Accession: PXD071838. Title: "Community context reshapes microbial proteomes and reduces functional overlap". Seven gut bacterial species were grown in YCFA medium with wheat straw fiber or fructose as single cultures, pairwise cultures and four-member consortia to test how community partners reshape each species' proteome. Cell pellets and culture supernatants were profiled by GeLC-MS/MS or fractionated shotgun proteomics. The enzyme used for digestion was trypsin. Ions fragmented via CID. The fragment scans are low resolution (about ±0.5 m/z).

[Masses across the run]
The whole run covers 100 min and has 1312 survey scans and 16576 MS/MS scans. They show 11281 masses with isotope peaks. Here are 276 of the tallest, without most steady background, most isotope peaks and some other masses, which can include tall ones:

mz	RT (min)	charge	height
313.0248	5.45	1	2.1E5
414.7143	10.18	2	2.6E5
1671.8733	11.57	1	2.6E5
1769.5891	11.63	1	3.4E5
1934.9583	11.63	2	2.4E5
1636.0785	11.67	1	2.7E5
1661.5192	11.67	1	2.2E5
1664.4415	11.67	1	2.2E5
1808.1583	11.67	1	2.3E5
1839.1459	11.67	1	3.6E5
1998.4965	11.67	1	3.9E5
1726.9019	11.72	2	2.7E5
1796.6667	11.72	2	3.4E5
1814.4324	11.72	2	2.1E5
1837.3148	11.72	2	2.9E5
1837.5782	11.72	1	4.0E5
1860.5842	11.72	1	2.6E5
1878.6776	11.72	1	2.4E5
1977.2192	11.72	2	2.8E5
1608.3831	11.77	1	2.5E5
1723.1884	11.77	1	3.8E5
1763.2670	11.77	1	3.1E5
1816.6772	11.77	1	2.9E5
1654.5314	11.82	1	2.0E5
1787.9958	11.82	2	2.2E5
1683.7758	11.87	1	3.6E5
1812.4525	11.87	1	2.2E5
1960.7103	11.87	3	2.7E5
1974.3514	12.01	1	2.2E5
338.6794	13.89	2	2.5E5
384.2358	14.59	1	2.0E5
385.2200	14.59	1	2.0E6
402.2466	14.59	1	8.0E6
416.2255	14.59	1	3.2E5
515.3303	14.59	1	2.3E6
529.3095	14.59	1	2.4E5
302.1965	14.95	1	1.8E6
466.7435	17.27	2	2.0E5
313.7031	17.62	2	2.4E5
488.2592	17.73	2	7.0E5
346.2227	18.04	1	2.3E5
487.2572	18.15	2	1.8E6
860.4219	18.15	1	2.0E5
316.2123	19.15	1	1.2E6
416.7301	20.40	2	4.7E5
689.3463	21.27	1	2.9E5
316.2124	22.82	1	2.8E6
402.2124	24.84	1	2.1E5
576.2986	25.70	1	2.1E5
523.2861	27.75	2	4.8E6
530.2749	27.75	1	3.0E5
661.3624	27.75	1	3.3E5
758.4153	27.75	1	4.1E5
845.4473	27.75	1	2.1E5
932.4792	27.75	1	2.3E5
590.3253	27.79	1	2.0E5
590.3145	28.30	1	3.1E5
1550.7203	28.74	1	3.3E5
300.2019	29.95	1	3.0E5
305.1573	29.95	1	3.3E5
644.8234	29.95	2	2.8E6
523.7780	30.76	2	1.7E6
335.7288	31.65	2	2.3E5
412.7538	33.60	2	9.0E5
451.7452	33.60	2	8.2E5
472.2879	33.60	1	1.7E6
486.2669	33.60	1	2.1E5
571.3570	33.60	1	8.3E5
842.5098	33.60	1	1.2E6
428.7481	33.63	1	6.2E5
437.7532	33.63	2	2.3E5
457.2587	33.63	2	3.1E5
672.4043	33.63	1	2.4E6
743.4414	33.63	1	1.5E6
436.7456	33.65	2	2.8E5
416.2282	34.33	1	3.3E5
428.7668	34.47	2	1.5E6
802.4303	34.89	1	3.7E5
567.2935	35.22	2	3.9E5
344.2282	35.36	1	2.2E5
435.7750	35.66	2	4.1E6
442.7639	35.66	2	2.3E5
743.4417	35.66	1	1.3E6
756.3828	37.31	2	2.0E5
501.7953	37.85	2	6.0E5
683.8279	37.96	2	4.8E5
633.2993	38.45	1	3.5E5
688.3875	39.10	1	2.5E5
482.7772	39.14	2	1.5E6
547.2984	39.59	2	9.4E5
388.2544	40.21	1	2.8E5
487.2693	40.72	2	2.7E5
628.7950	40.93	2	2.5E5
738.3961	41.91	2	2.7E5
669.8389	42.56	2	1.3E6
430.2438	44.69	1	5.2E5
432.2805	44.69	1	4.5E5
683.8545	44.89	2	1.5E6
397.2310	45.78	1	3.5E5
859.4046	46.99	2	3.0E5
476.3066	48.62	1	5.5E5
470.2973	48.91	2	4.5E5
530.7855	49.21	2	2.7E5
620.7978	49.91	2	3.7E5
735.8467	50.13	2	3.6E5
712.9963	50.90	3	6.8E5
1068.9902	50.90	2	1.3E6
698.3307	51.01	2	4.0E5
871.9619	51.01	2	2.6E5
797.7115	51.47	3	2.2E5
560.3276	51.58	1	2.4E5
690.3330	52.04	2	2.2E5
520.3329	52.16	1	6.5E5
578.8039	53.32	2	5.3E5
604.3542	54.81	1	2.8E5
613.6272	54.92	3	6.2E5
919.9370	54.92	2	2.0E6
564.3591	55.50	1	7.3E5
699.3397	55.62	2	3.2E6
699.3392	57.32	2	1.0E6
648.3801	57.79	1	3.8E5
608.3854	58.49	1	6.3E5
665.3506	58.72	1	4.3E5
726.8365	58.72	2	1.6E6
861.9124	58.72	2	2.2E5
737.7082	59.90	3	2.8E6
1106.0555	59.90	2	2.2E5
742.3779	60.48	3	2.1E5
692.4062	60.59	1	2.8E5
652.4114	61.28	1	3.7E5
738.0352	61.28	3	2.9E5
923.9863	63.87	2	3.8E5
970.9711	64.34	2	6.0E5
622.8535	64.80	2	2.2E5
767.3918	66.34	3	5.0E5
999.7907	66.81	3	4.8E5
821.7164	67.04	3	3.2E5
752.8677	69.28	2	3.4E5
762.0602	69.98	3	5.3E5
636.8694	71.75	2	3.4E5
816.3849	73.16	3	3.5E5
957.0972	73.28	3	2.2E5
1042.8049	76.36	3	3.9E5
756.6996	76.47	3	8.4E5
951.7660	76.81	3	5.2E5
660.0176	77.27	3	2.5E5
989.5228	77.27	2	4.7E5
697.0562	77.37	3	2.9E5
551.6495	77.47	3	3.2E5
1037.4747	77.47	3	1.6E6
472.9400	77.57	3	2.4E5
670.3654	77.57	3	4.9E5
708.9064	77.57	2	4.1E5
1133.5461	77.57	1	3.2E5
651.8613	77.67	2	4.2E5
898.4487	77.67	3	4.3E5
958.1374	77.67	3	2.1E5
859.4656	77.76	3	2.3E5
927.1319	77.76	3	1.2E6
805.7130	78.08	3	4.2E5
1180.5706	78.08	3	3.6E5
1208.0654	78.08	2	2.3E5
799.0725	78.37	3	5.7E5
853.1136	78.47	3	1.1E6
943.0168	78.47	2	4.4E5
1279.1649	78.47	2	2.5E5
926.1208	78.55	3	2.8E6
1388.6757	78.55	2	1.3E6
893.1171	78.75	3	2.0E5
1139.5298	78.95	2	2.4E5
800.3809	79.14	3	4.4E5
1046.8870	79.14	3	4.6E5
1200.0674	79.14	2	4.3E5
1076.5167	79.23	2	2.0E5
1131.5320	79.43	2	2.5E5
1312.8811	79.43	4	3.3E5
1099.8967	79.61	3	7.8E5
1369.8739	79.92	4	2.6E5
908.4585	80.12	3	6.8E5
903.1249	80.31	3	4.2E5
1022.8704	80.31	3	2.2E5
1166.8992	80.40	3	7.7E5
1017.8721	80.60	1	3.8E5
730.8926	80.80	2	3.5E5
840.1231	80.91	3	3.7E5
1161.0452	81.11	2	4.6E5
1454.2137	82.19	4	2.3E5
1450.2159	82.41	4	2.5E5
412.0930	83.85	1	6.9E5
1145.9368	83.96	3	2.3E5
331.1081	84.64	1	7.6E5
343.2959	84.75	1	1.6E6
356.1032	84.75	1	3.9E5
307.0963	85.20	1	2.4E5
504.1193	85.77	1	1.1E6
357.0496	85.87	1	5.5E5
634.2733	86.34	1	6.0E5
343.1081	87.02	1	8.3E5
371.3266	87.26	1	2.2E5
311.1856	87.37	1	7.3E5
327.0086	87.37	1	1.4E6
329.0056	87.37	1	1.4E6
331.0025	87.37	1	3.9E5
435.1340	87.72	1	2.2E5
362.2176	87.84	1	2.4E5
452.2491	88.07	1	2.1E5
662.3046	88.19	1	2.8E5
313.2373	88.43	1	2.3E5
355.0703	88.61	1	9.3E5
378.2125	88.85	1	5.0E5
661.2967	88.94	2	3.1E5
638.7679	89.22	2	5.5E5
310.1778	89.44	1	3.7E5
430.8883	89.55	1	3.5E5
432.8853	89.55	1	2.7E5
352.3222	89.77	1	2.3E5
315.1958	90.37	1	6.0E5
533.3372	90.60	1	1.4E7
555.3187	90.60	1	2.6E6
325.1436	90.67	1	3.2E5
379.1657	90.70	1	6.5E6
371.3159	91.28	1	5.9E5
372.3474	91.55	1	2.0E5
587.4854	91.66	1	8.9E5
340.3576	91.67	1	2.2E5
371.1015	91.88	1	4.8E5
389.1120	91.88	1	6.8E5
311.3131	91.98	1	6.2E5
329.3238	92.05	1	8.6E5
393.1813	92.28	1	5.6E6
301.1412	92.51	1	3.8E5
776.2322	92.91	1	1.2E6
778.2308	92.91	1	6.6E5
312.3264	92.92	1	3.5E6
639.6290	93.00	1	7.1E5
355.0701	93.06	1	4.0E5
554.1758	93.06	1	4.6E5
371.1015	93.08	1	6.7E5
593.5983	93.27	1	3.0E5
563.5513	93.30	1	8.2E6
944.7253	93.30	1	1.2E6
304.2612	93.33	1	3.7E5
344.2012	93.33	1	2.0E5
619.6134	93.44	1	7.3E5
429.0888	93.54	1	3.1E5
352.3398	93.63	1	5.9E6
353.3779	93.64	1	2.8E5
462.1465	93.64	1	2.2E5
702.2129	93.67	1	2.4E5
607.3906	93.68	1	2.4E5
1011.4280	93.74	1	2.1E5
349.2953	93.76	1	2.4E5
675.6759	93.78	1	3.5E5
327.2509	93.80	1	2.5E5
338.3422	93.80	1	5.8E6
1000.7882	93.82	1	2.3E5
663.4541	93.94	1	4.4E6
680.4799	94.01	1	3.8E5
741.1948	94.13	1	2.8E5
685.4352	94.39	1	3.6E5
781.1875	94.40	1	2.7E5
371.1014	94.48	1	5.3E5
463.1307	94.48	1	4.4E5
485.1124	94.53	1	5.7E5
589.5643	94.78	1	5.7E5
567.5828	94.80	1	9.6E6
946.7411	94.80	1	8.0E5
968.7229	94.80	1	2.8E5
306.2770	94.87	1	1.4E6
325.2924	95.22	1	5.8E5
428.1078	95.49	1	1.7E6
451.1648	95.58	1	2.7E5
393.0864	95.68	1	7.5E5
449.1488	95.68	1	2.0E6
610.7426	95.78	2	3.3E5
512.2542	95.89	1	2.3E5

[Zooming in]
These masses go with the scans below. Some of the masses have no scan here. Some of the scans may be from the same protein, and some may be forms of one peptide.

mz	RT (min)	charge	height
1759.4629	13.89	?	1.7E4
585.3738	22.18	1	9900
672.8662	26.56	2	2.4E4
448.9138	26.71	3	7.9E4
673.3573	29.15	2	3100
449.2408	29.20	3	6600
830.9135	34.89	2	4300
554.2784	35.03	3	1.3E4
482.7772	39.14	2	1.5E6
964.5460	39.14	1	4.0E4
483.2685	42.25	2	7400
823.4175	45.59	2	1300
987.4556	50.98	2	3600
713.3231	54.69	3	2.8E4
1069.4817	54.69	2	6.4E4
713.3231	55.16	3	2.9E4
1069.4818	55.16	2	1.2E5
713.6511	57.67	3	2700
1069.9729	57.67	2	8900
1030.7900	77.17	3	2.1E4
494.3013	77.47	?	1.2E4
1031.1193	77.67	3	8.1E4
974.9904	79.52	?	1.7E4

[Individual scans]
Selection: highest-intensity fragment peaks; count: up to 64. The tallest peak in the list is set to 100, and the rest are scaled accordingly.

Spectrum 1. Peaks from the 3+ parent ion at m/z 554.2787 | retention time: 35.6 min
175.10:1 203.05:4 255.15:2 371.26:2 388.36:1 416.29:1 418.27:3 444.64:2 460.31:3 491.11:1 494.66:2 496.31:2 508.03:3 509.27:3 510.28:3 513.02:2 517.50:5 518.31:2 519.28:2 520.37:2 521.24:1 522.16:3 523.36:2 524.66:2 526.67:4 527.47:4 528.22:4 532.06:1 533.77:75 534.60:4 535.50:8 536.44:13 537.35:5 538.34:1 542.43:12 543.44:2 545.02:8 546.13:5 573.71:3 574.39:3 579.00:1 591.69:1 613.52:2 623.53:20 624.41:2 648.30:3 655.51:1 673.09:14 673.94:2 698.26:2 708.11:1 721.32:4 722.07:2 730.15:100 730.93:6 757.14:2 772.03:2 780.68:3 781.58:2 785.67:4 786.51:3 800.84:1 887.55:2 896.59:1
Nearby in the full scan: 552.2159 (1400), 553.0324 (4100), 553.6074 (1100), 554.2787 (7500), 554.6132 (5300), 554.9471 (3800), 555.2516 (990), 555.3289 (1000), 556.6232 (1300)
Peptide matches:
1) TTNVVLHDTM(ox)DASLK	very high
Source protein: LPXTG-motif cell wall anchor domain-containing protein/fimbrial isopeptide formation D2 domain-containing protein (SAMN02745229_01516, A0A1M5YIL5, Butyrivibrio fibrisolvens)
Fragment ions: b(2) = 203.05, y(4) = 418.27, y(9)^2 = 517.50, y(10)^2 = 573.71, y(11)^2 = 623.53, y(12)^2 = 673.09, y(13)^2 = 730.15, y(14)^2 = 780.68

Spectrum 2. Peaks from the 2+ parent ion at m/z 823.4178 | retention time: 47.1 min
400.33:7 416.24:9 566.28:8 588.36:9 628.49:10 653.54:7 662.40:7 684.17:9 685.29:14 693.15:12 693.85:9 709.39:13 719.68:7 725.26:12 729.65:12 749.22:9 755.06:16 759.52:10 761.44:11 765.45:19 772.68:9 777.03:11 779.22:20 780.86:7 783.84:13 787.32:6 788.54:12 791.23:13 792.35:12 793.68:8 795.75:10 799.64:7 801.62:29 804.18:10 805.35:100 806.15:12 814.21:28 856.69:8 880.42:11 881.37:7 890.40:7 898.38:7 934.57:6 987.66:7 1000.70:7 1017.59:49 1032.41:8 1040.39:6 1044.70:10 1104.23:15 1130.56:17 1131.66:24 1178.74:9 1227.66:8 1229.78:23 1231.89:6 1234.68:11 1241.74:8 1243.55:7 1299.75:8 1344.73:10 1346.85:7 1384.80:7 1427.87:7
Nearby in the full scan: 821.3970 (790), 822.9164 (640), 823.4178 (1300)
Peptide matches:
1) TTNVVLHDTMDASLK at M+1	very high
Source protein: LPXTG-motif cell wall anchor domain-containing protein/fimbrial isopeptide formation D2 domain-containing protein (SAMN02745229_01516, A0A1M5YIL5, Butyrivibrio fibrisolvens)
Fragment ions: y(4)-H2O = 400.33, b(4) = 416.24, b(6) = 628.49, y(7) or b(7) = 765.45, y(14)^2 = 772.68, precursor-H2O^2 = 814.21, y(8) or b(8) = 880.42, y(9) = 1017.59, y(10) = 1130.56, b(11) = 1227.66, y(11) = 1229.78

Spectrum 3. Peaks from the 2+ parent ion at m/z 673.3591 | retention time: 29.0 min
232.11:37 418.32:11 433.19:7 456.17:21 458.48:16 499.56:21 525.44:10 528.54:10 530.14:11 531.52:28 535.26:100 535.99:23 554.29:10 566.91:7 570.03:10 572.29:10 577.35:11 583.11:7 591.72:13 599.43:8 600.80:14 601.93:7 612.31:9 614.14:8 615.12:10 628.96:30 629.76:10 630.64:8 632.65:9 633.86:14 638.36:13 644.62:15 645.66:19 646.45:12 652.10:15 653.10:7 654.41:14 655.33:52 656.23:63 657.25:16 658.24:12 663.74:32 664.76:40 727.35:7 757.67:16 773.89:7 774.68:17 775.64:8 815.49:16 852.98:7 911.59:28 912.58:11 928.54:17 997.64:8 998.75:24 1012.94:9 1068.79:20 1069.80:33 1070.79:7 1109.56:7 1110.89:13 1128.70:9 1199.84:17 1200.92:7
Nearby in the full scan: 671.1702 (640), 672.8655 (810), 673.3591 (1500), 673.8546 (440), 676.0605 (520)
Peptide matches:
1) YIASHQN(deam)LTVAK	moderate
2) YIASHQ(deam)NLTVAK	very low
Positional isomers that this scan does not fully resolve.
Source protein: LPXTG-motif cell wall anchor domain-containing protein/fimbrial isopeptide formation D2 domain-containing protein (SAMN02745229_01516, A0A1M5YIL5, Butyrivibrio fibrisolvens)
Fragment ions, taking the likeliest candidate: y(4) = 418.32, y(5) = 531.52, y(10)^2 = 535.26, b(5) = 572.29, y(11)-H2O^2 = 583.11, precursor-H2O^2 = 664.76, y(7)-NH3 = 757.67, y(7) = 774.68, y(7)+i = 775.64, b(7) = 815.49, y(8) or b(8)-NH3 = 911.59, b(8) = 928.54, y(9) = 998.75, y(10) = 1069.80, y(10)+i = 1070.79, b(10) = 1128.70, b(11) = 1199.84, b(11)+i = 1200.92

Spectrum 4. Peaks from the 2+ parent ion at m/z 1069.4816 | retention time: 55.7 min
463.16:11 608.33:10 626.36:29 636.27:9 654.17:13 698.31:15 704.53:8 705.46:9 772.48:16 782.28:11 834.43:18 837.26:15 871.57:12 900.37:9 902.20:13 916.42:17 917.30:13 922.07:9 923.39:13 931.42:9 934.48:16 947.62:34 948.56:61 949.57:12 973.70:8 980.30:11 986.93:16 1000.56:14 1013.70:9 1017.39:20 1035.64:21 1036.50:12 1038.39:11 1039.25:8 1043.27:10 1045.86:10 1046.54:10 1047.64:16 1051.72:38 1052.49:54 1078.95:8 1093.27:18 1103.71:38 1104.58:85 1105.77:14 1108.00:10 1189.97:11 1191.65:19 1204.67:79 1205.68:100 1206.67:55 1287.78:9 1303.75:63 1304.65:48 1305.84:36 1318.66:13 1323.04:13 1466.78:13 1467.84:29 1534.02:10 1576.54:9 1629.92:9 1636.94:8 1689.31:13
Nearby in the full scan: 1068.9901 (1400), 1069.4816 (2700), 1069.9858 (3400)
Peptide matches:
1) YDN(deam)DYYVTGVNESNATALK	high
Source protein: LPXTG-motif cell wall anchor domain-containing protein/fimbrial isopeptide formation D2 domain-containing protein (SAMN02745229_01516, A0A1M5YIL5, Butyrivibrio fibrisolvens)
Fragment ions: y(7) = 704.53, b(7)-H2O = 916.42, b(7) = 934.48, y(9) = 947.62, b(8) = 1035.64, b(8)+i = 1036.50, y(10) = 1046.54, y(11) = 1103.71, b(10) = 1191.65, y(12) = 1204.67, y(13) = 1303.75, y(13)+i = 1304.65, y(14) = 1466.78, y(15) = 1629.92

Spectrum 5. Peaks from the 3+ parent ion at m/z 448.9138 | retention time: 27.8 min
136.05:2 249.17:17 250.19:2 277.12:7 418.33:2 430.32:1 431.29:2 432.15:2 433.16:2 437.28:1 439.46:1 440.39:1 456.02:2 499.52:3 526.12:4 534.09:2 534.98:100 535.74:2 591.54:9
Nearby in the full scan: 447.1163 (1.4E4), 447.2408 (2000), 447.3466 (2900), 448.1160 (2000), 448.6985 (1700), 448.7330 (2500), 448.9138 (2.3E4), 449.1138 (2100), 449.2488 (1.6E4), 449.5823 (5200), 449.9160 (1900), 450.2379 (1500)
Peptide matches:
1) YIASHQNLTVAK	high
Source protein: LPXTG-motif cell wall anchor domain-containing protein/fimbrial isopeptide formation D2 domain-containing protein (SAMN02745229_01516, A0A1M5YIL5, Butyrivibrio fibrisolvens)
Fragment ions: a(2) = 249.17, b(2) = 277.12, y(9)^2 = 499.52, y(10)^2 = 534.98, y(11)^2 = 591.54

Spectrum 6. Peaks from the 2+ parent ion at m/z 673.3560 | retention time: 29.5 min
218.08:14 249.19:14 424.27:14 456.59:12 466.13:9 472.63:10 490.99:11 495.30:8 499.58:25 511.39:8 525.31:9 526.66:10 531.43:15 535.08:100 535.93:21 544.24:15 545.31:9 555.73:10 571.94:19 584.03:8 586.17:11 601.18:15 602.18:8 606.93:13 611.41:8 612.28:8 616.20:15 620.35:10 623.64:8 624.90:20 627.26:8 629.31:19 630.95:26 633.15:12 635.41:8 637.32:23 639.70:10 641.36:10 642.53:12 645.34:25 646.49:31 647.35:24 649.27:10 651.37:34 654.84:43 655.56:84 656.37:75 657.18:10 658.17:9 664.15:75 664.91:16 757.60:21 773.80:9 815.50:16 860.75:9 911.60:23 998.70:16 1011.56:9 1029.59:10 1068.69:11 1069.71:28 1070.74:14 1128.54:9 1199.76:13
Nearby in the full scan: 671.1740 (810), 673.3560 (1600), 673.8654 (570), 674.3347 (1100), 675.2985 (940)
Peptide matches:
1) YIASHQN(deam)LTVAK	moderate
2) YIASHQ(deam)NLTVAK	very low
Positional isomers that this scan does not fully resolve.
Source protein: LPXTG-motif cell wall anchor domain-containing protein/fimbrial isopeptide formation D2 domain-containing protein (SAMN02745229_01516, A0A1M5YIL5, Butyrivibrio fibrisolvens)
Fragment ions, taking the likeliest candidate: a(2) = 249.19, y(8)^2 = 456.59, y(5) = 531.43, y(6) = 646.49, precursor-H2O^2 = 664.15, b(7) = 815.50, y(8) = 911.60, y(9) = 998.70, b(9)-H2O = 1011.56, b(9) = 1029.59, y(10) = 1069.71, y(10)+i = 1070.74, b(10) = 1128.54, b(11) = 1199.76

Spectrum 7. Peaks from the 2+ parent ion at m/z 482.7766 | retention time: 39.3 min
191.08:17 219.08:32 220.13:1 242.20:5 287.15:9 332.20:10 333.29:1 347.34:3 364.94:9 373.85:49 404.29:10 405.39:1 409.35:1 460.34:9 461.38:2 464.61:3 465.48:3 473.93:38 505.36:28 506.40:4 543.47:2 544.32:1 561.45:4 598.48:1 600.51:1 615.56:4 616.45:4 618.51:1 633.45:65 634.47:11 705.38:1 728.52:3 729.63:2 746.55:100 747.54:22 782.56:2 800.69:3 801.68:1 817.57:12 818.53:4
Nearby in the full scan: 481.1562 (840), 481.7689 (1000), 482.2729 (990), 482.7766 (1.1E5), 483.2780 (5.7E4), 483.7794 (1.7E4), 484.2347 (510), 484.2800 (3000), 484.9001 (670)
Peptide matches:
1) FAIQTGSIK	very high
Source protein: LPXTG-motif cell wall anchor domain-containing protein/fimbrial isopeptide formation D2 domain-containing protein (SAMN02745229_01516, A0A1M5YIL5, Butyrivibrio fibrisolvens)
Fragment ions: a(2) = 191.08, b(2) = 219.08, y(2)-H2O = 242.20, b(3) = 332.20, y(3) = 347.34, y(7)-H2O^2 = 364.94, y(7)^2 = 373.85, y(4) = 404.29, y(4)+i = 405.39, b(4) = 460.34, b(4)+i = 461.38, precursor-H2O^2 = 473.93, y(5) = 505.36, y(5)+i = 506.40, b(5)-H2O = 543.47, b(5) = 561.45, y(6)-H2O = 615.56, y(6)-NH3 = 616.45, y(6) = 633.45, y(6)+i = 634.47, y(7)-H2O = 728.52, y(7) = 746.55, y(7)+i = 747.54, y(8) = 817.57, b(8) = 818.53

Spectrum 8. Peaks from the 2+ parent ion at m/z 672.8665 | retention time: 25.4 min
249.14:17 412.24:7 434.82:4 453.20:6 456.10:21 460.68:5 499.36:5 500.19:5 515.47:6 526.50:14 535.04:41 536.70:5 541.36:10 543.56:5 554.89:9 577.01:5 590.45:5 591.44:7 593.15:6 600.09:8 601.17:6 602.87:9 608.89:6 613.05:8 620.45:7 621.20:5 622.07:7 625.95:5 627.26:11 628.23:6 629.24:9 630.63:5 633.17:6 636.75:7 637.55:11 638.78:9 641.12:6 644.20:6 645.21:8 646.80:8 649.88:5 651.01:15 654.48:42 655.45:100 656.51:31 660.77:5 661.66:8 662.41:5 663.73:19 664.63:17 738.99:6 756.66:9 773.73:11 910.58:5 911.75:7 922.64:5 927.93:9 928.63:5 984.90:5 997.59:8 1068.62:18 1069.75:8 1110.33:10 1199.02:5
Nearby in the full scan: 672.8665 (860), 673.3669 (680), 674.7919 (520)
Peptide matches:
1) YIASHQNLTVAK	very high
Source protein: LPXTG-motif cell wall anchor domain-containing protein/fimbrial isopeptide formation D2 domain-containing protein (SAMN02745229_01516, A0A1M5YIL5, Butyrivibrio fibrisolvens)
Fragment ions: a(2) = 249.14, y(8)^2 = 456.10, y(9)^2 = 499.36, y(10)^2 = 535.04, b(11)^2 = 600.09, y(7)-NH3 = 756.66, y(7) = 773.73, y(9) = 997.59, y(10) = 1068.62, y(10)+i = 1069.75

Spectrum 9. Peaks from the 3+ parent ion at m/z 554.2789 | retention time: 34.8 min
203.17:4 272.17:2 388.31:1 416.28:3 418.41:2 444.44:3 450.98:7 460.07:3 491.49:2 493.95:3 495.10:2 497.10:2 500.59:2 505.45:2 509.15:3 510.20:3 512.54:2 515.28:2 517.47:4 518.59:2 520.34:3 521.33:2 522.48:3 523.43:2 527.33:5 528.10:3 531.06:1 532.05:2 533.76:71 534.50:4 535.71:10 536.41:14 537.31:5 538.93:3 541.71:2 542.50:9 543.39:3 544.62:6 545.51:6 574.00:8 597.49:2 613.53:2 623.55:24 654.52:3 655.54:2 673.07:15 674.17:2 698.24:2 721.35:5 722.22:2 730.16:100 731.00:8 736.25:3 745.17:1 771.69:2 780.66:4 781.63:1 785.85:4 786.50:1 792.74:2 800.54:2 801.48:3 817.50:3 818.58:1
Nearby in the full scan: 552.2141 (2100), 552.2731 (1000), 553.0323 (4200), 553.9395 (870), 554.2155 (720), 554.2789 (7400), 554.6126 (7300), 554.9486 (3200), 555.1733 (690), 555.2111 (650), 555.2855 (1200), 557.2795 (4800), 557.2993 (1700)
Same precursor as scan 1. Recurring here: scan 1's b(2), y(4), y(9)^2, y(10)^2, y(11)^2, y(12)^2 and y(13)^2.
Peptide matches:
1) TTNVVLHDTM(ox)DASLK	very high
Source protein: LPXTG-motif cell wall anchor domain-containing protein/fimbrial isopeptide formation D2 domain-containing protein (SAMN02745229_01516, A0A1M5YIL5, Butyrivibrio fibrisolvens)
Fragment ions: b(2) = 203.17, b(4) = 416.28, y(4) = 418.41, y(9)^2 = 517.47, y(10)^2 = 574.00, y(11)^2 = 623.55, y(12)^2 = 673.07, y(13)^2 = 730.16

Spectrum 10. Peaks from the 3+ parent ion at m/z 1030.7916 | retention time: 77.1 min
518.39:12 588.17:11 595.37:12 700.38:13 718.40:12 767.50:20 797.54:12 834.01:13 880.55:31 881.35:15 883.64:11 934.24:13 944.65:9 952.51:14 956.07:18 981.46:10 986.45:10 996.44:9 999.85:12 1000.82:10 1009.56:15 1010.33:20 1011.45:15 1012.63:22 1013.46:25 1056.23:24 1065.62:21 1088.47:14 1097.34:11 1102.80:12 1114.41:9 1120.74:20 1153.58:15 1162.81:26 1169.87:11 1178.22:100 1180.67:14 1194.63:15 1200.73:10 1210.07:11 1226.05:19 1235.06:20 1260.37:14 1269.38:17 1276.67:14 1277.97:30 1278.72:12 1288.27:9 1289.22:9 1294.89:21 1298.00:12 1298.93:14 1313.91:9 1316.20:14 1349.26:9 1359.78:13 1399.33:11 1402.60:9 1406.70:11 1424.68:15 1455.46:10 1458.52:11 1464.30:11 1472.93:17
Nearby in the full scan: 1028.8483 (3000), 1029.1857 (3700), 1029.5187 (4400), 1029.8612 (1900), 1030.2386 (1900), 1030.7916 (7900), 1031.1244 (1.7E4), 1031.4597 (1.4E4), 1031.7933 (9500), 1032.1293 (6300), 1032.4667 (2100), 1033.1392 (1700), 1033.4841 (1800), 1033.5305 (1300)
Peptide matches:
1) ASETFSIDESNGWGEWNDGQIGDTVTFK	high
Source protein: LPXTG-motif cell wall anchor domain-containing protein/fimbrial isopeptide formation D2 domain-containing protein (SAMN02745229_01516, A0A1M5YIL5, Butyrivibrio fibrisolvens)
Fragment ions: y(5) = 595.37, b(7)-H2O = 718.40, y(7) = 767.50, y(15)^2 = 834.01, y(8) = 880.55, y(8)+i = 881.35, a(9) = 952.51, y(18)^2 = 1012.63, b(18)^2 = 1013.46, y(19)^2 = 1056.23, y(10) = 1065.62, y(20)^2 = 1120.74, a(11) or b(21)-H2O^2 = 1153.58, b(21)^2 = 1162.81, y(21)^2 = 1178.22, y(11) = 1180.67, y(12)-H2O = 1276.67, y(23)^2 = 1277.97, b(26)^2 = 1399.33, b(13)-H2O = 1406.70, b(13) = 1424.68, b(27)^2 = 1472.93

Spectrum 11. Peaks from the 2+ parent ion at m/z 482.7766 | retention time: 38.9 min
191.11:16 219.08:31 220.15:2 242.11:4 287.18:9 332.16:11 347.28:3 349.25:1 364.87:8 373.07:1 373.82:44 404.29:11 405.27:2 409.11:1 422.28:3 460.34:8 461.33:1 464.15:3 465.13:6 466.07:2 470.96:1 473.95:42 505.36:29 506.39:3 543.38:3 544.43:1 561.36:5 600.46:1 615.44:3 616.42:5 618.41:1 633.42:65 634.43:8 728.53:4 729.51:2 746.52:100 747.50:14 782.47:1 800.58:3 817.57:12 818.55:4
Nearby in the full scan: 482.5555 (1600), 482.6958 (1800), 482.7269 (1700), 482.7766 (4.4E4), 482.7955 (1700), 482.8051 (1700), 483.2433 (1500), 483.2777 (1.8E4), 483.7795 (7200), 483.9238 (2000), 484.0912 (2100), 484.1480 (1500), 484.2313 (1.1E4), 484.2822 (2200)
Same precursor as scan 7 and at about the same time. Recurring here: that scan's b(5), y(3), y(4), y(5), y(6), y(7), y(7)^2 and y(8).
Peptide matches:
1) FAIQTGSIK	very high
Source protein: LPXTG-motif cell wall anchor domain-containing protein/fimbrial isopeptide formation D2 domain-containing protein (SAMN02745229_01516, A0A1M5YIL5, Butyrivibrio fibrisolvens)
Fragment ions: a(2) = 191.11, b(2) = 219.08, b(3) = 332.16, y(3) = 347.28, y(7)-H2O^2 = 364.87, y(7)^2 = 373.82, y(4) = 404.29, y(4)+i = 405.27, b(4) = 460.34, b(4)+i = 461.33, precursor-H2O^2 = 473.95, y(5) = 505.36, y(5)+i = 506.39, b(5)-H2O = 543.38, b(5) = 561.36, y(6)-H2O = 615.44, y(6)-NH3 = 616.42, b(6) = 618.41, y(6) = 633.42, y(6)+i = 634.43, y(7)-H2O = 728.53, y(7) = 746.52, y(7)+i = 747.50, y(8) = 817.57

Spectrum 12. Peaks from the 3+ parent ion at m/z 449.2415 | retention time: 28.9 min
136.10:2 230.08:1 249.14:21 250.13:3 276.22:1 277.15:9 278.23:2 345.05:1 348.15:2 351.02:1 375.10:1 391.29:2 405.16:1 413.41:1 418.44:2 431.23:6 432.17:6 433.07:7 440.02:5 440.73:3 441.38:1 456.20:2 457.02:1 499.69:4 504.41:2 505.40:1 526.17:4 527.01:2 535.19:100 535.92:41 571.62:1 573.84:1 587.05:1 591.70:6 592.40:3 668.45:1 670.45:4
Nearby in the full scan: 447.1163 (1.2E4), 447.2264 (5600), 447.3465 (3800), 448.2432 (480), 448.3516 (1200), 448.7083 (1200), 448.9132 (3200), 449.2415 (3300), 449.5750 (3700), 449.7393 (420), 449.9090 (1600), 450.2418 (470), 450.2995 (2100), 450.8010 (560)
Peptide matches:
1) YIASHQN(deam)LTVAK	low
2) YIASHQ(deam)NLTVAK	low
Positional isomers that this scan does not fully resolve.
Source protein: LPXTG-motif cell wall anchor domain-containing protein/fimbrial isopeptide formation D2 domain-containing protein (SAMN02745229_01516, A0A1M5YIL5, Butyrivibrio fibrisolvens)
Fragment ions, taking the likeliest candidate: a(2) = 249.14, b(2) = 277.15, y(9)^2 = 499.69, y(10)^2 = 535.19

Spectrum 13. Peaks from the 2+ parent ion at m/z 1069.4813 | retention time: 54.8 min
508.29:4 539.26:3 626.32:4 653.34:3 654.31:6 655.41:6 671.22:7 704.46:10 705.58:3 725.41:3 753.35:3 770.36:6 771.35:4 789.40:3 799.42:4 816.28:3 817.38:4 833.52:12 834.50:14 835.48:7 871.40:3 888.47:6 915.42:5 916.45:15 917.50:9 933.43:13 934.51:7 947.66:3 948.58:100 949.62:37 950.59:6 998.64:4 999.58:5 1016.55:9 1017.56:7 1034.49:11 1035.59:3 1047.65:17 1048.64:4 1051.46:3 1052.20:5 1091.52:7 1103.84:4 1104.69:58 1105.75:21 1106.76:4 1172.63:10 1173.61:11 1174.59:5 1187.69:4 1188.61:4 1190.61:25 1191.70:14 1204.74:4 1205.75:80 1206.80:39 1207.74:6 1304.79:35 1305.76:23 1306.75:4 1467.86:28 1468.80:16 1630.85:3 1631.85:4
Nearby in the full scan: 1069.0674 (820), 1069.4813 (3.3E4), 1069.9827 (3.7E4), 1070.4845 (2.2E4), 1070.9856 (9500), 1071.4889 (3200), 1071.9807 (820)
Peptide matches:
1) YDNDYYVTGVN(deam)ESNATALK	very high
Source protein: LPXTG-motif cell wall anchor domain-containing protein/fimbrial isopeptide formation D2 domain-containing protein (SAMN02745229_01516, A0A1M5YIL5, Butyrivibrio fibrisolvens)
Fragment ions: b(4) = 508.29, b(5)-H2O = 653.34, b(5)-NH3 = 654.31, b(5) = 671.22, y(7) = 704.46, y(7)+i = 705.58, b(6)-NH3 = 817.38, y(8) = 833.52, b(6) = 834.50, b(6)+i = 835.48, b(7)-H2O = 915.42, b(7)-NH3 = 916.45, b(7)-NH3+i = 917.50, b(7) = 933.43, b(7)+i = 934.51, y(9) = 948.58, y(9)+i = 949.62, b(8)-H2O = 1016.55, b(8) = 1034.49, b(8)+i = 1035.59, y(10) = 1047.65, y(10)+i = 1048.64, b(9) = 1091.52, y(11) = 1104.69, y(11)+i = 1105.75, b(10)-H2O = 1172.63, b(10)-NH3 = 1173.61, b(10)-NH3+i = 1174.59, y(12)-H2O = 1187.69, y(12)-NH3 = 1188.61, b(10) = 1190.61, b(10)+i = 1191.70, y(12) = 1205.75, y(12)+i = 1206.80, y(13) = 1304.79, y(13)+i = 1305.76, y(14) = 1467.86, y(14)+i = 1468.80, y(15) = 1630.85, y(15)+i = 1631.85

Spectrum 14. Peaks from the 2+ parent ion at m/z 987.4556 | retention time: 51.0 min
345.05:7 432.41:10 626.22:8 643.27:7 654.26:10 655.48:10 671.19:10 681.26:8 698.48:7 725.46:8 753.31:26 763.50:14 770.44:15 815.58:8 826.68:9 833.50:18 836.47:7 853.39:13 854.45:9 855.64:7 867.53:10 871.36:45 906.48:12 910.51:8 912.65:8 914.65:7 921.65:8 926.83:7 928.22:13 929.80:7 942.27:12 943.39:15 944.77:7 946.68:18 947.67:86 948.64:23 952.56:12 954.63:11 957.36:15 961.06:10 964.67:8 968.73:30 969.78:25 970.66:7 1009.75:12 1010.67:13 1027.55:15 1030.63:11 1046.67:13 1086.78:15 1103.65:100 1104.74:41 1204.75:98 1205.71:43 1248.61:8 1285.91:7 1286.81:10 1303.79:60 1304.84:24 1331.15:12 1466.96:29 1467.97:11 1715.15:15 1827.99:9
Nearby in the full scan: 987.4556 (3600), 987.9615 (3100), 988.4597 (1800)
Compared with scan 13, this peptide measures about 164.05 Da lighter. Recurring here: that scan's y(8). Moved by the same mass: scan 13's y(14) to 1303.79 (y(13) here), y(15) to 1466.96 (y(14) here).
Peptide matches:
1) DNDYYVTGVNESNATALK	very high
Source protein: LPXTG-motif cell wall anchor domain-containing protein/fimbrial isopeptide formation D2 domain-containing protein (SAMN02745229_01516, A0A1M5YIL5, Butyrivibrio fibrisolvens)
Fragment ions: b(3) = 345.05, y(4) = 432.41, a(5) = 643.27, b(5)-NH3 = 654.26, b(6)-NH3 = 753.31, b(6) = 770.44, y(8)-H2O or y(15)^2 = 815.58, y(8) = 833.50, b(7)-H2O = 853.39, b(7) = 871.36, b(8)-H2O = 910.51, y(9) = 947.67, y(9)+i = 948.64, b(9) = 1027.55, y(10) = 1046.67, y(11) = 1103.65, y(11)+i = 1104.74, y(12) = 1204.75, y(12)+i = 1205.71, y(13)-H2O = 1285.91, y(13)-NH3 = 1286.81, y(13) = 1303.79, y(13)+i = 1304.84, y(14) = 1466.96, y(14)+i = 1467.97, b(17) = 1827.99

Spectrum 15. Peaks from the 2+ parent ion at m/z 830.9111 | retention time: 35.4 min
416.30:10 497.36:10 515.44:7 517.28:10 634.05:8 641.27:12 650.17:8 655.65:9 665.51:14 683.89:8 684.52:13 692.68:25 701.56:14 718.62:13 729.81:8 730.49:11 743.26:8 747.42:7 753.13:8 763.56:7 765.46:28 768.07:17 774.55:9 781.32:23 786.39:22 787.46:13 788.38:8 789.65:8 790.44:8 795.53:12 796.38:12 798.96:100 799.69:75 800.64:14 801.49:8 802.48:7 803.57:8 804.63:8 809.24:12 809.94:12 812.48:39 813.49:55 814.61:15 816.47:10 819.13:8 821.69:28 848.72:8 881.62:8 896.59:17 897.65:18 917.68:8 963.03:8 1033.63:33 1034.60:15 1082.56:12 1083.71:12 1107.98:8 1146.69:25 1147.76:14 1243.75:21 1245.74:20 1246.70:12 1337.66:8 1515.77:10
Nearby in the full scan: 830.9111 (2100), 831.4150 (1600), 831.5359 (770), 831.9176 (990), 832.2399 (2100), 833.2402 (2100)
Peptide matches:
1) TTNVVLHDTM(ox)DASLK	very high
Source protein: LPXTG-motif cell wall anchor domain-containing protein/fimbrial isopeptide formation D2 domain-containing protein (SAMN02745229_01516, A0A1M5YIL5, Butyrivibrio fibrisolvens)
Fragment ions: b(4) = 416.30, b(5)-H2O = 497.36, y(9)^2 = 517.28, b(13)^2 = 701.56, b(7)-H2O = 747.42, y(7)-H2O = 763.56, b(7) = 765.46, y(7) = 781.32, y(8) = 896.59, y(9) = 1033.63, y(9)+i = 1034.60, y(10) = 1146.69, y(10)+i = 1147.76, b(11) = 1243.75, y(11) = 1245.74, y(11)+i = 1246.70

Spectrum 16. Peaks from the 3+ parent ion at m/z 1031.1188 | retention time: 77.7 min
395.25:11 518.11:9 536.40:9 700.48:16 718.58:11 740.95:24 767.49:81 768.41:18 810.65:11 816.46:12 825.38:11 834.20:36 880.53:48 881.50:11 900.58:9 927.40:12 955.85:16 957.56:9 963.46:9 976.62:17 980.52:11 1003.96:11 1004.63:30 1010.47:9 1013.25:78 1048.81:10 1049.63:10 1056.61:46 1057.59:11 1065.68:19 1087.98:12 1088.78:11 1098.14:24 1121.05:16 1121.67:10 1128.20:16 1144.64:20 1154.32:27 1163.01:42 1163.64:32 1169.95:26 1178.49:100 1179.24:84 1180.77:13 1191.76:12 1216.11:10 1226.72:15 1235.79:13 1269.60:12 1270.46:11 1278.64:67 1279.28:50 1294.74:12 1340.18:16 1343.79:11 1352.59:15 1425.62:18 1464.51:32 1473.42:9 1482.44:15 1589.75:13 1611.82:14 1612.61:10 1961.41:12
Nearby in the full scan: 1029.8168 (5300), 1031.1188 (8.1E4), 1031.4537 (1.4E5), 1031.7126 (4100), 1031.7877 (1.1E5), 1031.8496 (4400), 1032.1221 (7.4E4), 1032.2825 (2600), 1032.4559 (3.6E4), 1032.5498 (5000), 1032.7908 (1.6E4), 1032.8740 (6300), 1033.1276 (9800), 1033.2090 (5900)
Compared with scan 10, this peptide measures about 0.98 Da heavier. The peaks in common include scan 10's y(7), y(8), y(10), y(11), y(15)^2, y(19)^2, y(20)^2 and y(21)^2.
Peptide matches:
1) ASETFSIDESN(deam)GWGEWNDGQIGDTVTFK	high
Source protein: LPXTG-motif cell wall anchor domain-containing protein/fimbrial isopeptide formation D2 domain-containing protein (SAMN02745229_01516, A0A1M5YIL5, Butyrivibrio fibrisolvens)
Fragment ions: y(3) = 395.25, b(5) = 536.40, y(13)^2 = 740.95, y(7) = 767.49, y(7)+i = 768.41, y(15)^2 = 834.20, y(8) = 880.53, y(8)+i = 881.50, y(16)^2 = 927.40, y(17)^2 = 955.85, b(9) = 980.52, y(18)-H2O^2 = 1003.96, y(18)^2 = 1013.25, y(19)^2 = 1056.61, y(10) = 1065.68, y(20)^2 = 1121.05, b(21)^2 = 1163.01, y(21)^2 = 1178.49, y(11) = 1180.77, b(22)^2 = 1191.76, y(23)-H2O^2 = 1269.60, y(23)^2 = 1278.64, y(12) = 1294.74, b(25)-H2O^2 = 1340.18, y(24)^2 = 1352.59, b(13) = 1425.62, b(27)^2 = 1473.42, b(15) = 1611.82

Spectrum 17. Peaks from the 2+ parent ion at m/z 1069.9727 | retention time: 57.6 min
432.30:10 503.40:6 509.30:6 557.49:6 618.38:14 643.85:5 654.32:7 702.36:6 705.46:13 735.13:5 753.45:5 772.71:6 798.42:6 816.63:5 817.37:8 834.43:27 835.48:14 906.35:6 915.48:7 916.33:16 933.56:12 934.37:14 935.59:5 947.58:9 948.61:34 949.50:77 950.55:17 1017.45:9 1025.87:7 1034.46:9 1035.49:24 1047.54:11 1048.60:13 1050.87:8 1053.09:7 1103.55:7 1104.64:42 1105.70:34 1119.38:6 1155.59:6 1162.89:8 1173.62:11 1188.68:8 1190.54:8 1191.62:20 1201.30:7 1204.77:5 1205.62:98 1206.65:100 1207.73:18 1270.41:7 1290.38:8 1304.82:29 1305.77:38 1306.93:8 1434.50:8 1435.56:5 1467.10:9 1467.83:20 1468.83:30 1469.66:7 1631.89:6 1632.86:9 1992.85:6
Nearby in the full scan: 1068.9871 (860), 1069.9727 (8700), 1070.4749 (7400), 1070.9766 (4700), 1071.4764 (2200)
Against scan 4, this peptide measures about 0.98 Da heavier. The peaks in common include that scan's b(7), b(8) and b(10).
Peptide matches:
1) YDN(deam)DYYVTGVNESN(deam)ATALK	moderate
2) YDNDYYVTGVN(deam)ESN(deam)ATALK	very low
Positional isomers that this scan does not fully resolve.
Source protein: LPXTG-motif cell wall anchor domain-containing protein/fimbrial isopeptide formation D2 domain-containing protein (SAMN02745229_01516, A0A1M5YIL5, Butyrivibrio fibrisolvens)
Fragment ions, taking the likeliest candidate: y(4) = 432.30, y(5) = 503.40, b(4) = 509.30, y(6) = 618.38, b(5)-H2O = 654.32, y(7) = 705.46, b(6)-H2O = 817.37, y(8) = 834.43, a(7) = 906.35, b(7)-H2O = 916.33, b(7) = 934.37, y(9) = 948.61, b(8)-H2O = 1017.45, b(8) = 1035.49, y(10) = 1047.54, y(11) = 1104.64, y(11)+i = 1105.70, b(10)-H2O = 1173.62, y(12)-NH3 = 1188.68, b(10) = 1191.62, y(12) = 1205.62, y(13) = 1304.82, b(11) = 1305.77, b(11)+i = 1306.93, b(12) = 1434.50, b(12)+i = 1435.56, y(14) = 1467.83, b(18) = 1992.85

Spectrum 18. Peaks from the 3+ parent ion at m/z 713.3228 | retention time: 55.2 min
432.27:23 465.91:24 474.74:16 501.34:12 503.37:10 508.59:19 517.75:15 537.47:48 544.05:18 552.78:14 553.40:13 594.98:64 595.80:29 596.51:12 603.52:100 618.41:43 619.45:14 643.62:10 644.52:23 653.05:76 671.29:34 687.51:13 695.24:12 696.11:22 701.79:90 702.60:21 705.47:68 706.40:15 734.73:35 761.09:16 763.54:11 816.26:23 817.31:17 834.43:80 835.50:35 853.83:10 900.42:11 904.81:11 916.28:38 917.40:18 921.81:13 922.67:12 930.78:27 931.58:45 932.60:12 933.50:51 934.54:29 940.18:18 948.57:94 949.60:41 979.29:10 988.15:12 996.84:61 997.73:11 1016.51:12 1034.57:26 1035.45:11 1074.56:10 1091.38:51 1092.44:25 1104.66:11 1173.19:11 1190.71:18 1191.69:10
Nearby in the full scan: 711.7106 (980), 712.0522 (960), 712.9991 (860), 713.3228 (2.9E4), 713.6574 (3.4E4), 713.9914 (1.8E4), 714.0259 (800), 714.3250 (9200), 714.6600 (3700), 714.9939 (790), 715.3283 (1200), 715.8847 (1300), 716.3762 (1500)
Same neutral mass as scan 13, at another charge and at about the same time. A modification may sit on another residue here, which would move the fragments between the two sites. The peaks in common include that scan's b(5), b(7), b(8), b(9), b(10), y(9) and y(11).
Peptide matches:
1) YDNDYYVTGVNESN(deam)ATALK	high
Source protein: LPXTG-motif cell wall anchor domain-containing protein/fimbrial isopeptide formation D2 domain-containing protein (SAMN02745229_01516, A0A1M5YIL5, Butyrivibrio fibrisolvens)
Fragment ions: y(4) = 432.27, y(9)^2 = 474.74, y(5) = 503.37, b(9)-H2O^2 = 537.47, y(11)^2 = 552.78, y(12)^2 = 603.52, y(6) = 618.41, y(6)+i = 619.45, y(13)^2 or b(11)^2 = 653.05, b(5) = 671.29, y(7)-H2O = 687.51, y(7) = 705.47, y(7)+i = 706.40, y(14)^2 = 734.73, b(13)^2 = 761.09, y(15)^2 or b(6)-H2O = 816.26, y(8) or b(6) = 834.43, b(15)^2 = 853.83, b(16)^2 = 904.81, y(17)^2 = 930.78, b(7) = 933.50, b(7)+i = 934.54, b(17)^2 = 940.18, y(9) = 948.57, y(9)+i = 949.60, y(18)^2 = 988.15, b(18)^2 = 996.84, b(8)-H2O = 1016.51, b(8) = 1034.57, b(8)+i = 1035.45, b(9) = 1091.38, b(9)+i = 1092.44, y(11) = 1104.66, b(10) = 1190.71, b(10)+i = 1191.69

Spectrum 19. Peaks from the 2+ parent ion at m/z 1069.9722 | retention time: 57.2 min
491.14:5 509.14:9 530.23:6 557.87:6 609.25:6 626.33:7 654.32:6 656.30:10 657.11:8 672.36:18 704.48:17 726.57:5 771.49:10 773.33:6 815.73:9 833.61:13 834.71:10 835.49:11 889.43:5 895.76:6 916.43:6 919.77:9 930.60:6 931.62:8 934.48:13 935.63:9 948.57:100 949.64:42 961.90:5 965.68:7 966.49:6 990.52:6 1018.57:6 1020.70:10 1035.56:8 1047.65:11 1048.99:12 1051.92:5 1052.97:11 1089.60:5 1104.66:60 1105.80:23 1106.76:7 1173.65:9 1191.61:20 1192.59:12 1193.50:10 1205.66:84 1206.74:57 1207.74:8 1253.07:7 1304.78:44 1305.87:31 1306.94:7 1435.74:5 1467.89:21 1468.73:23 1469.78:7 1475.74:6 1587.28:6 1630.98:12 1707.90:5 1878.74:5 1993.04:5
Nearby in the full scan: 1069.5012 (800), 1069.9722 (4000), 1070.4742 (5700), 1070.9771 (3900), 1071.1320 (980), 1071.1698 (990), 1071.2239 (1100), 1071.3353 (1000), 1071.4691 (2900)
Against scan 4, this peptide measures about 0.98 Da heavier. The peaks in common include scan 4's b(7), b(8), b(10) and y(7).
Peptide matches:
1) YDN(deam)DYYVTGVN(deam)ESNATALK	high
Source protein: LPXTG-motif cell wall anchor domain-containing protein/fimbrial isopeptide formation D2 domain-containing protein (SAMN02745229_01516, A0A1M5YIL5, Butyrivibrio fibrisolvens)
Fragment ions: b(4)-H2O = 491.14, b(4) = 509.14, b(5)-H2O = 654.32, b(5) = 672.36, y(7) = 704.48, y(8) = 833.61, b(6) = 835.49, b(7)-H2O = 916.43, y(9)-H2O = 930.60, b(7) = 934.48, b(7)+i = 935.63, y(9) = 948.57, y(9)+i = 949.64, b(8)-NH3 = 1018.57, b(8) = 1035.56, y(10) = 1047.65, y(11) = 1104.66, y(11)+i = 1105.80, b(10)-H2O = 1173.65, b(10) = 1191.61, b(10)+i = 1192.59, y(12) = 1205.66, y(12)+i = 1206.74, y(13) = 1304.78, y(13)+i = 1305.87, b(12) = 1435.74, y(14) = 1467.89, y(14)+i = 1468.73, y(15) = 1630.98, b(15) = 1707.90, b(18) = 1993.04

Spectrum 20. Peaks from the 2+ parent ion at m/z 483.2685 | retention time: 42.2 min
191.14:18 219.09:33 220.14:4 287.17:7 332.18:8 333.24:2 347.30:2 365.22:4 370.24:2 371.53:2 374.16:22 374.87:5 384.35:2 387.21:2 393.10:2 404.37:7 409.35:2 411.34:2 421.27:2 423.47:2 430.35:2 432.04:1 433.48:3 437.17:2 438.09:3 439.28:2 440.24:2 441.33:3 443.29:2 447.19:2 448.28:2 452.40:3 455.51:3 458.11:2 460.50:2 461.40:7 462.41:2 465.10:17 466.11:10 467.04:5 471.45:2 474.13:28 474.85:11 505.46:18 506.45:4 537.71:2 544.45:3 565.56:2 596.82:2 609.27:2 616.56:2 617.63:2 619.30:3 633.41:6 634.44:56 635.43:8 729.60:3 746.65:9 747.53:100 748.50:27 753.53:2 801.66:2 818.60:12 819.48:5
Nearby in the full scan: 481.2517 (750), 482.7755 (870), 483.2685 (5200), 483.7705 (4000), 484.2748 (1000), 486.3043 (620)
Against scan 7, this peptide measures about 0.98 Da heavier. Shared peaks include scan 7's b(2), b(3), y(3), y(4) and y(5).
Peptide matches:
1) FAIQ(deam)TGSIK	very high
Source protein: LPXTG-motif cell wall anchor domain-containing protein/fimbrial isopeptide formation D2 domain-containing protein (SAMN02745229_01516, A0A1M5YIL5, Butyrivibrio fibrisolvens)
Fragment ions: a(2) = 191.14, b(2) = 219.09, b(3) = 332.18, y(3) = 347.30, y(4) = 404.37, b(4) = 461.40, b(4)+i = 462.41, precursor-H2O^2 = 474.13, y(5) = 505.46, y(5)+i = 506.45, b(5)-H2O = 544.45, b(6) = 619.30, y(6) = 634.44, y(6)+i = 635.43, y(7)-H2O = 729.60, y(7) = 747.53, y(7)+i = 748.50, y(8) = 818.60, b(8) = 819.48

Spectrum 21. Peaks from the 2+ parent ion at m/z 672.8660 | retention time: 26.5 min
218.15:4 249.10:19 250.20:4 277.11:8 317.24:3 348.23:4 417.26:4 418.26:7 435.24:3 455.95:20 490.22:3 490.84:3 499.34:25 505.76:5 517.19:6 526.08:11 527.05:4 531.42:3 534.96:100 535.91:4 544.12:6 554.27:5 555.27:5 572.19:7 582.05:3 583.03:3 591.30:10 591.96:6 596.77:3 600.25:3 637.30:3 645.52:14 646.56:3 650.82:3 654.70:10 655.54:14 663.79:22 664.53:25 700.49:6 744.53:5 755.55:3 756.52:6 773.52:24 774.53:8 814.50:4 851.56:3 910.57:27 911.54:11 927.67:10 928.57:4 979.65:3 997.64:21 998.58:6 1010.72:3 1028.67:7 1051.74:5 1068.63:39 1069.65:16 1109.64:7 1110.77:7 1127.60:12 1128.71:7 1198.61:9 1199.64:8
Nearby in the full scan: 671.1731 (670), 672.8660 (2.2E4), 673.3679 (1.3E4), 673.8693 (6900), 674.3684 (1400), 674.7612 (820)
Same precursor as scan 8. Shared peaks include that scan's y(7), y(8)^2, y(9), y(9)^2, y(10) and y(10)^2.
Peptide matches:
1) YIASHQNLTVAK	very high
Source protein: LPXTG-motif cell wall anchor domain-containing protein/fimbrial isopeptide formation D2 domain-containing protein (SAMN02745229_01516, A0A1M5YIL5, Butyrivibrio fibrisolvens)
Fragment ions: y(2) = 218.15, a(2) = 249.10, b(2) = 277.11, y(3) = 317.24, b(3) = 348.23, b(4)-H2O = 417.26, y(4) = 418.26, b(4) = 435.24, y(8)^2 = 455.95, y(9)^2 = 499.34, y(10)-H2O^2 = 526.08, y(5) = 531.42, y(10)^2 = 534.96, b(5)-H2O = 554.27, b(5) = 572.19, y(6) = 645.52, y(6)+i = 646.56, precursor-H2O^2 = 663.79, b(6) = 700.49, y(7)-H2O = 755.55, y(7)-NH3 = 756.52, y(7) = 773.52, y(7)+i = 774.53, b(7) = 814.50, y(8) = 910.57, y(8)+i = 911.54, b(8) = 927.67, b(8)+i = 928.57, y(9)-H2O = 979.65, y(9) = 997.64, y(9)+i = 998.58, b(9) = 1028.67, y(10) = 1068.63, y(10)+i = 1069.65, b(10)-H2O = 1109.64, b(10) = 1127.60, b(10)+i = 1128.71, b(11) = 1198.61, b(11)+i = 1199.64

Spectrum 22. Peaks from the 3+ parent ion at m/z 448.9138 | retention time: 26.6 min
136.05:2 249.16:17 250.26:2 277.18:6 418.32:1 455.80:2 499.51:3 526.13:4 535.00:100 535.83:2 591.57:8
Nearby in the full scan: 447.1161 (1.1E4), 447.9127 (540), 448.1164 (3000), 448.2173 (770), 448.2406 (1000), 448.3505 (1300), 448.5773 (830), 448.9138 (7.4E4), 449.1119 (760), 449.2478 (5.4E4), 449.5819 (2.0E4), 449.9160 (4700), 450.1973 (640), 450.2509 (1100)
The same precursor as scan 5. Shared peaks include scan 5's b(2), y(9)^2, y(10)^2 and y(11)^2.
Peptide matches:
1) YIASHQNLTVAK	high
Source protein: LPXTG-motif cell wall anchor domain-containing protein/fimbrial isopeptide formation D2 domain-containing protein (SAMN02745229_01516, A0A1M5YIL5, Butyrivibrio fibrisolvens)
Fragment ions: a(2) = 249.16, b(2) = 277.18, y(9)^2 = 499.51, y(10)^2 = 535.00, y(11)^2 = 591.57

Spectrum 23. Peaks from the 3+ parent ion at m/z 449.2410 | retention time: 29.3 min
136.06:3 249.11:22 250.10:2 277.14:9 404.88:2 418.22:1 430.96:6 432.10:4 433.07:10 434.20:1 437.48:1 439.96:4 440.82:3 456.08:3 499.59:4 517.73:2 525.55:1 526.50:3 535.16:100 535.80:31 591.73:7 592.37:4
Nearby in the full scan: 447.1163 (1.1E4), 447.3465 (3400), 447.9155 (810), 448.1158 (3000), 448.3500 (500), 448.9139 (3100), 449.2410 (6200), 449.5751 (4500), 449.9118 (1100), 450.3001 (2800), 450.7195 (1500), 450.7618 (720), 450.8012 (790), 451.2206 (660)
Peptide matches:
1) YIASHQN(deam)LTVAK	low
2) YIASHQ(deam)NLTVAK	low
Positional isomers that this scan does not fully resolve.
Source protein: LPXTG-motif cell wall anchor domain-containing protein/fimbrial isopeptide formation D2 domain-containing protein (SAMN02745229_01516, A0A1M5YIL5, Butyrivibrio fibrisolvens)
Fragment ions, taking the likeliest candidate: a(2) = 249.11, b(2) = 277.14, y(10)-H2O^2 = 526.50, y(10)^2 = 535.16

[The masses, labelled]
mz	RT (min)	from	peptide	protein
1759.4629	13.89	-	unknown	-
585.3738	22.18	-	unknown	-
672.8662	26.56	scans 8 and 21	YIASHQNLTVAK	LPXTG-motif cell wall anchor domain-containing protein/fimbrial isopeptide formation D2 domain-containing protein (A0A1M5YIL5)
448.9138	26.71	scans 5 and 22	YIASHQNLTVAK	LPXTG-motif cell wall anchor domain-containing protein/fimbrial isopeptide formation D2 domain-containing protein (A0A1M5YIL5)
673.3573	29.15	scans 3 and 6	YIASHQN(deam)LTVAK (site uncertain)	LPXTG-motif cell wall anchor domain-containing protein/fimbrial isopeptide formation D2 domain-containing protein (A0A1M5YIL5)
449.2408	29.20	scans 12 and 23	YIASHQN(deam)LTVAK (site uncertain)	LPXTG-motif cell wall anchor domain-containing protein/fimbrial isopeptide formation D2 domain-containing protein (A0A1M5YIL5)
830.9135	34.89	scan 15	TTNVVLHDTM(ox)DASLK	LPXTG-motif cell wall anchor domain-containing protein/fimbrial isopeptide formation D2 domain-containing protein (A0A1M5YIL5)
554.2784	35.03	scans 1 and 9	TTNVVLHDTM(ox)DASLK	LPXTG-motif cell wall anchor domain-containing protein/fimbrial isopeptide formation D2 domain-containing protein (A0A1M5YIL5)
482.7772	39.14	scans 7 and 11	FAIQTGSIK	LPXTG-motif cell wall anchor domain-containing protein/fimbrial isopeptide formation D2 domain-containing protein (A0A1M5YIL5)
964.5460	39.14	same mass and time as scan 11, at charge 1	FAIQTGSIK	LPXTG-motif cell wall anchor domain-containing protein/fimbrial isopeptide formation D2 domain-containing protein (A0A1M5YIL5)
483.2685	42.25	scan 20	FAIQ(deam)TGSIK	LPXTG-motif cell wall anchor domain-containing protein/fimbrial isopeptide formation D2 domain-containing protein (A0A1M5YIL5)
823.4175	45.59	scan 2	TTNVVLHDTMDASLK at M+1	LPXTG-motif cell wall anchor domain-containing protein/fimbrial isopeptide formation D2 domain-containing protein (A0A1M5YIL5)
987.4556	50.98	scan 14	DNDYYVTGVNESNATALK	LPXTG-motif cell wall anchor domain-containing protein/fimbrial isopeptide formation D2 domain-containing protein (A0A1M5YIL5)
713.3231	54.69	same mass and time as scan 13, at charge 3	YDNDYYVTGVN(deam)ESNATALK	LPXTG-motif cell wall anchor domain-containing protein/fimbrial isopeptide formation D2 domain-containing protein (A0A1M5YIL5)
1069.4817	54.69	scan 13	YDNDYYVTGVN(deam)ESNATALK	LPXTG-motif cell wall anchor domain-containing protein/fimbrial isopeptide formation D2 domain-containing protein (A0A1M5YIL5)
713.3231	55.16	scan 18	YDNDYYVTGVNESN(deam)ATALK	LPXTG-motif cell wall anchor domain-containing protein/fimbrial isopeptide formation D2 domain-containing protein (A0A1M5YIL5)
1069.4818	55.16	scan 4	YDN(deam)DYYVTGVNESNATALK	LPXTG-motif cell wall anchor domain-containing protein/fimbrial isopeptide formation D2 domain-containing protein (A0A1M5YIL5)
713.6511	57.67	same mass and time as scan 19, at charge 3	YDN(deam)DYYVTGVN(deam)ESNATALK	LPXTG-motif cell wall anchor domain-containing protein/fimbrial isopeptide formation D2 domain-containing protein (A0A1M5YIL5)
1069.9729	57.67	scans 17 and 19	YDN(deam)DYYVTGVN(deam)ESNATALK	LPXTG-motif cell wall anchor domain-containing protein/fimbrial isopeptide formation D2 domain-containing protein (A0A1M5YIL5)
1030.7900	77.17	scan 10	ASETFSIDESNGWGEWNDGQIGDTVTFK	LPXTG-motif cell wall anchor domain-containing protein/fimbrial isopeptide formation D2 domain-containing protein (A0A1M5YIL5)
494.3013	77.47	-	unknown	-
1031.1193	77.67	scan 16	ASETFSIDESN(deam)GWGEWNDGQIGDTVTFK	LPXTG-motif cell wall anchor domain-containing protein/fimbrial isopeptide formation D2 domain-containing protein (A0A1M5YIL5)
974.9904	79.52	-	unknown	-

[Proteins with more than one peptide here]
- Scans 1, 2, 3, 4, 5, 6, 7, 8, 9, 10, 11, 12, 13, 14, 15, 16, 17, 18, 19, 20, 21, 22 and 23: 6 peptides of LPXTG-motif cell wall anchor domain-containing protein/fimbrial isopeptide formation D2 domain-containing protein (SAMN02745229_01516, A0A1M5YIL5, Butyrivibrio fibrisolvens). These scans cover residues 99-138, 198-225 and 234-248 of its 520 residues.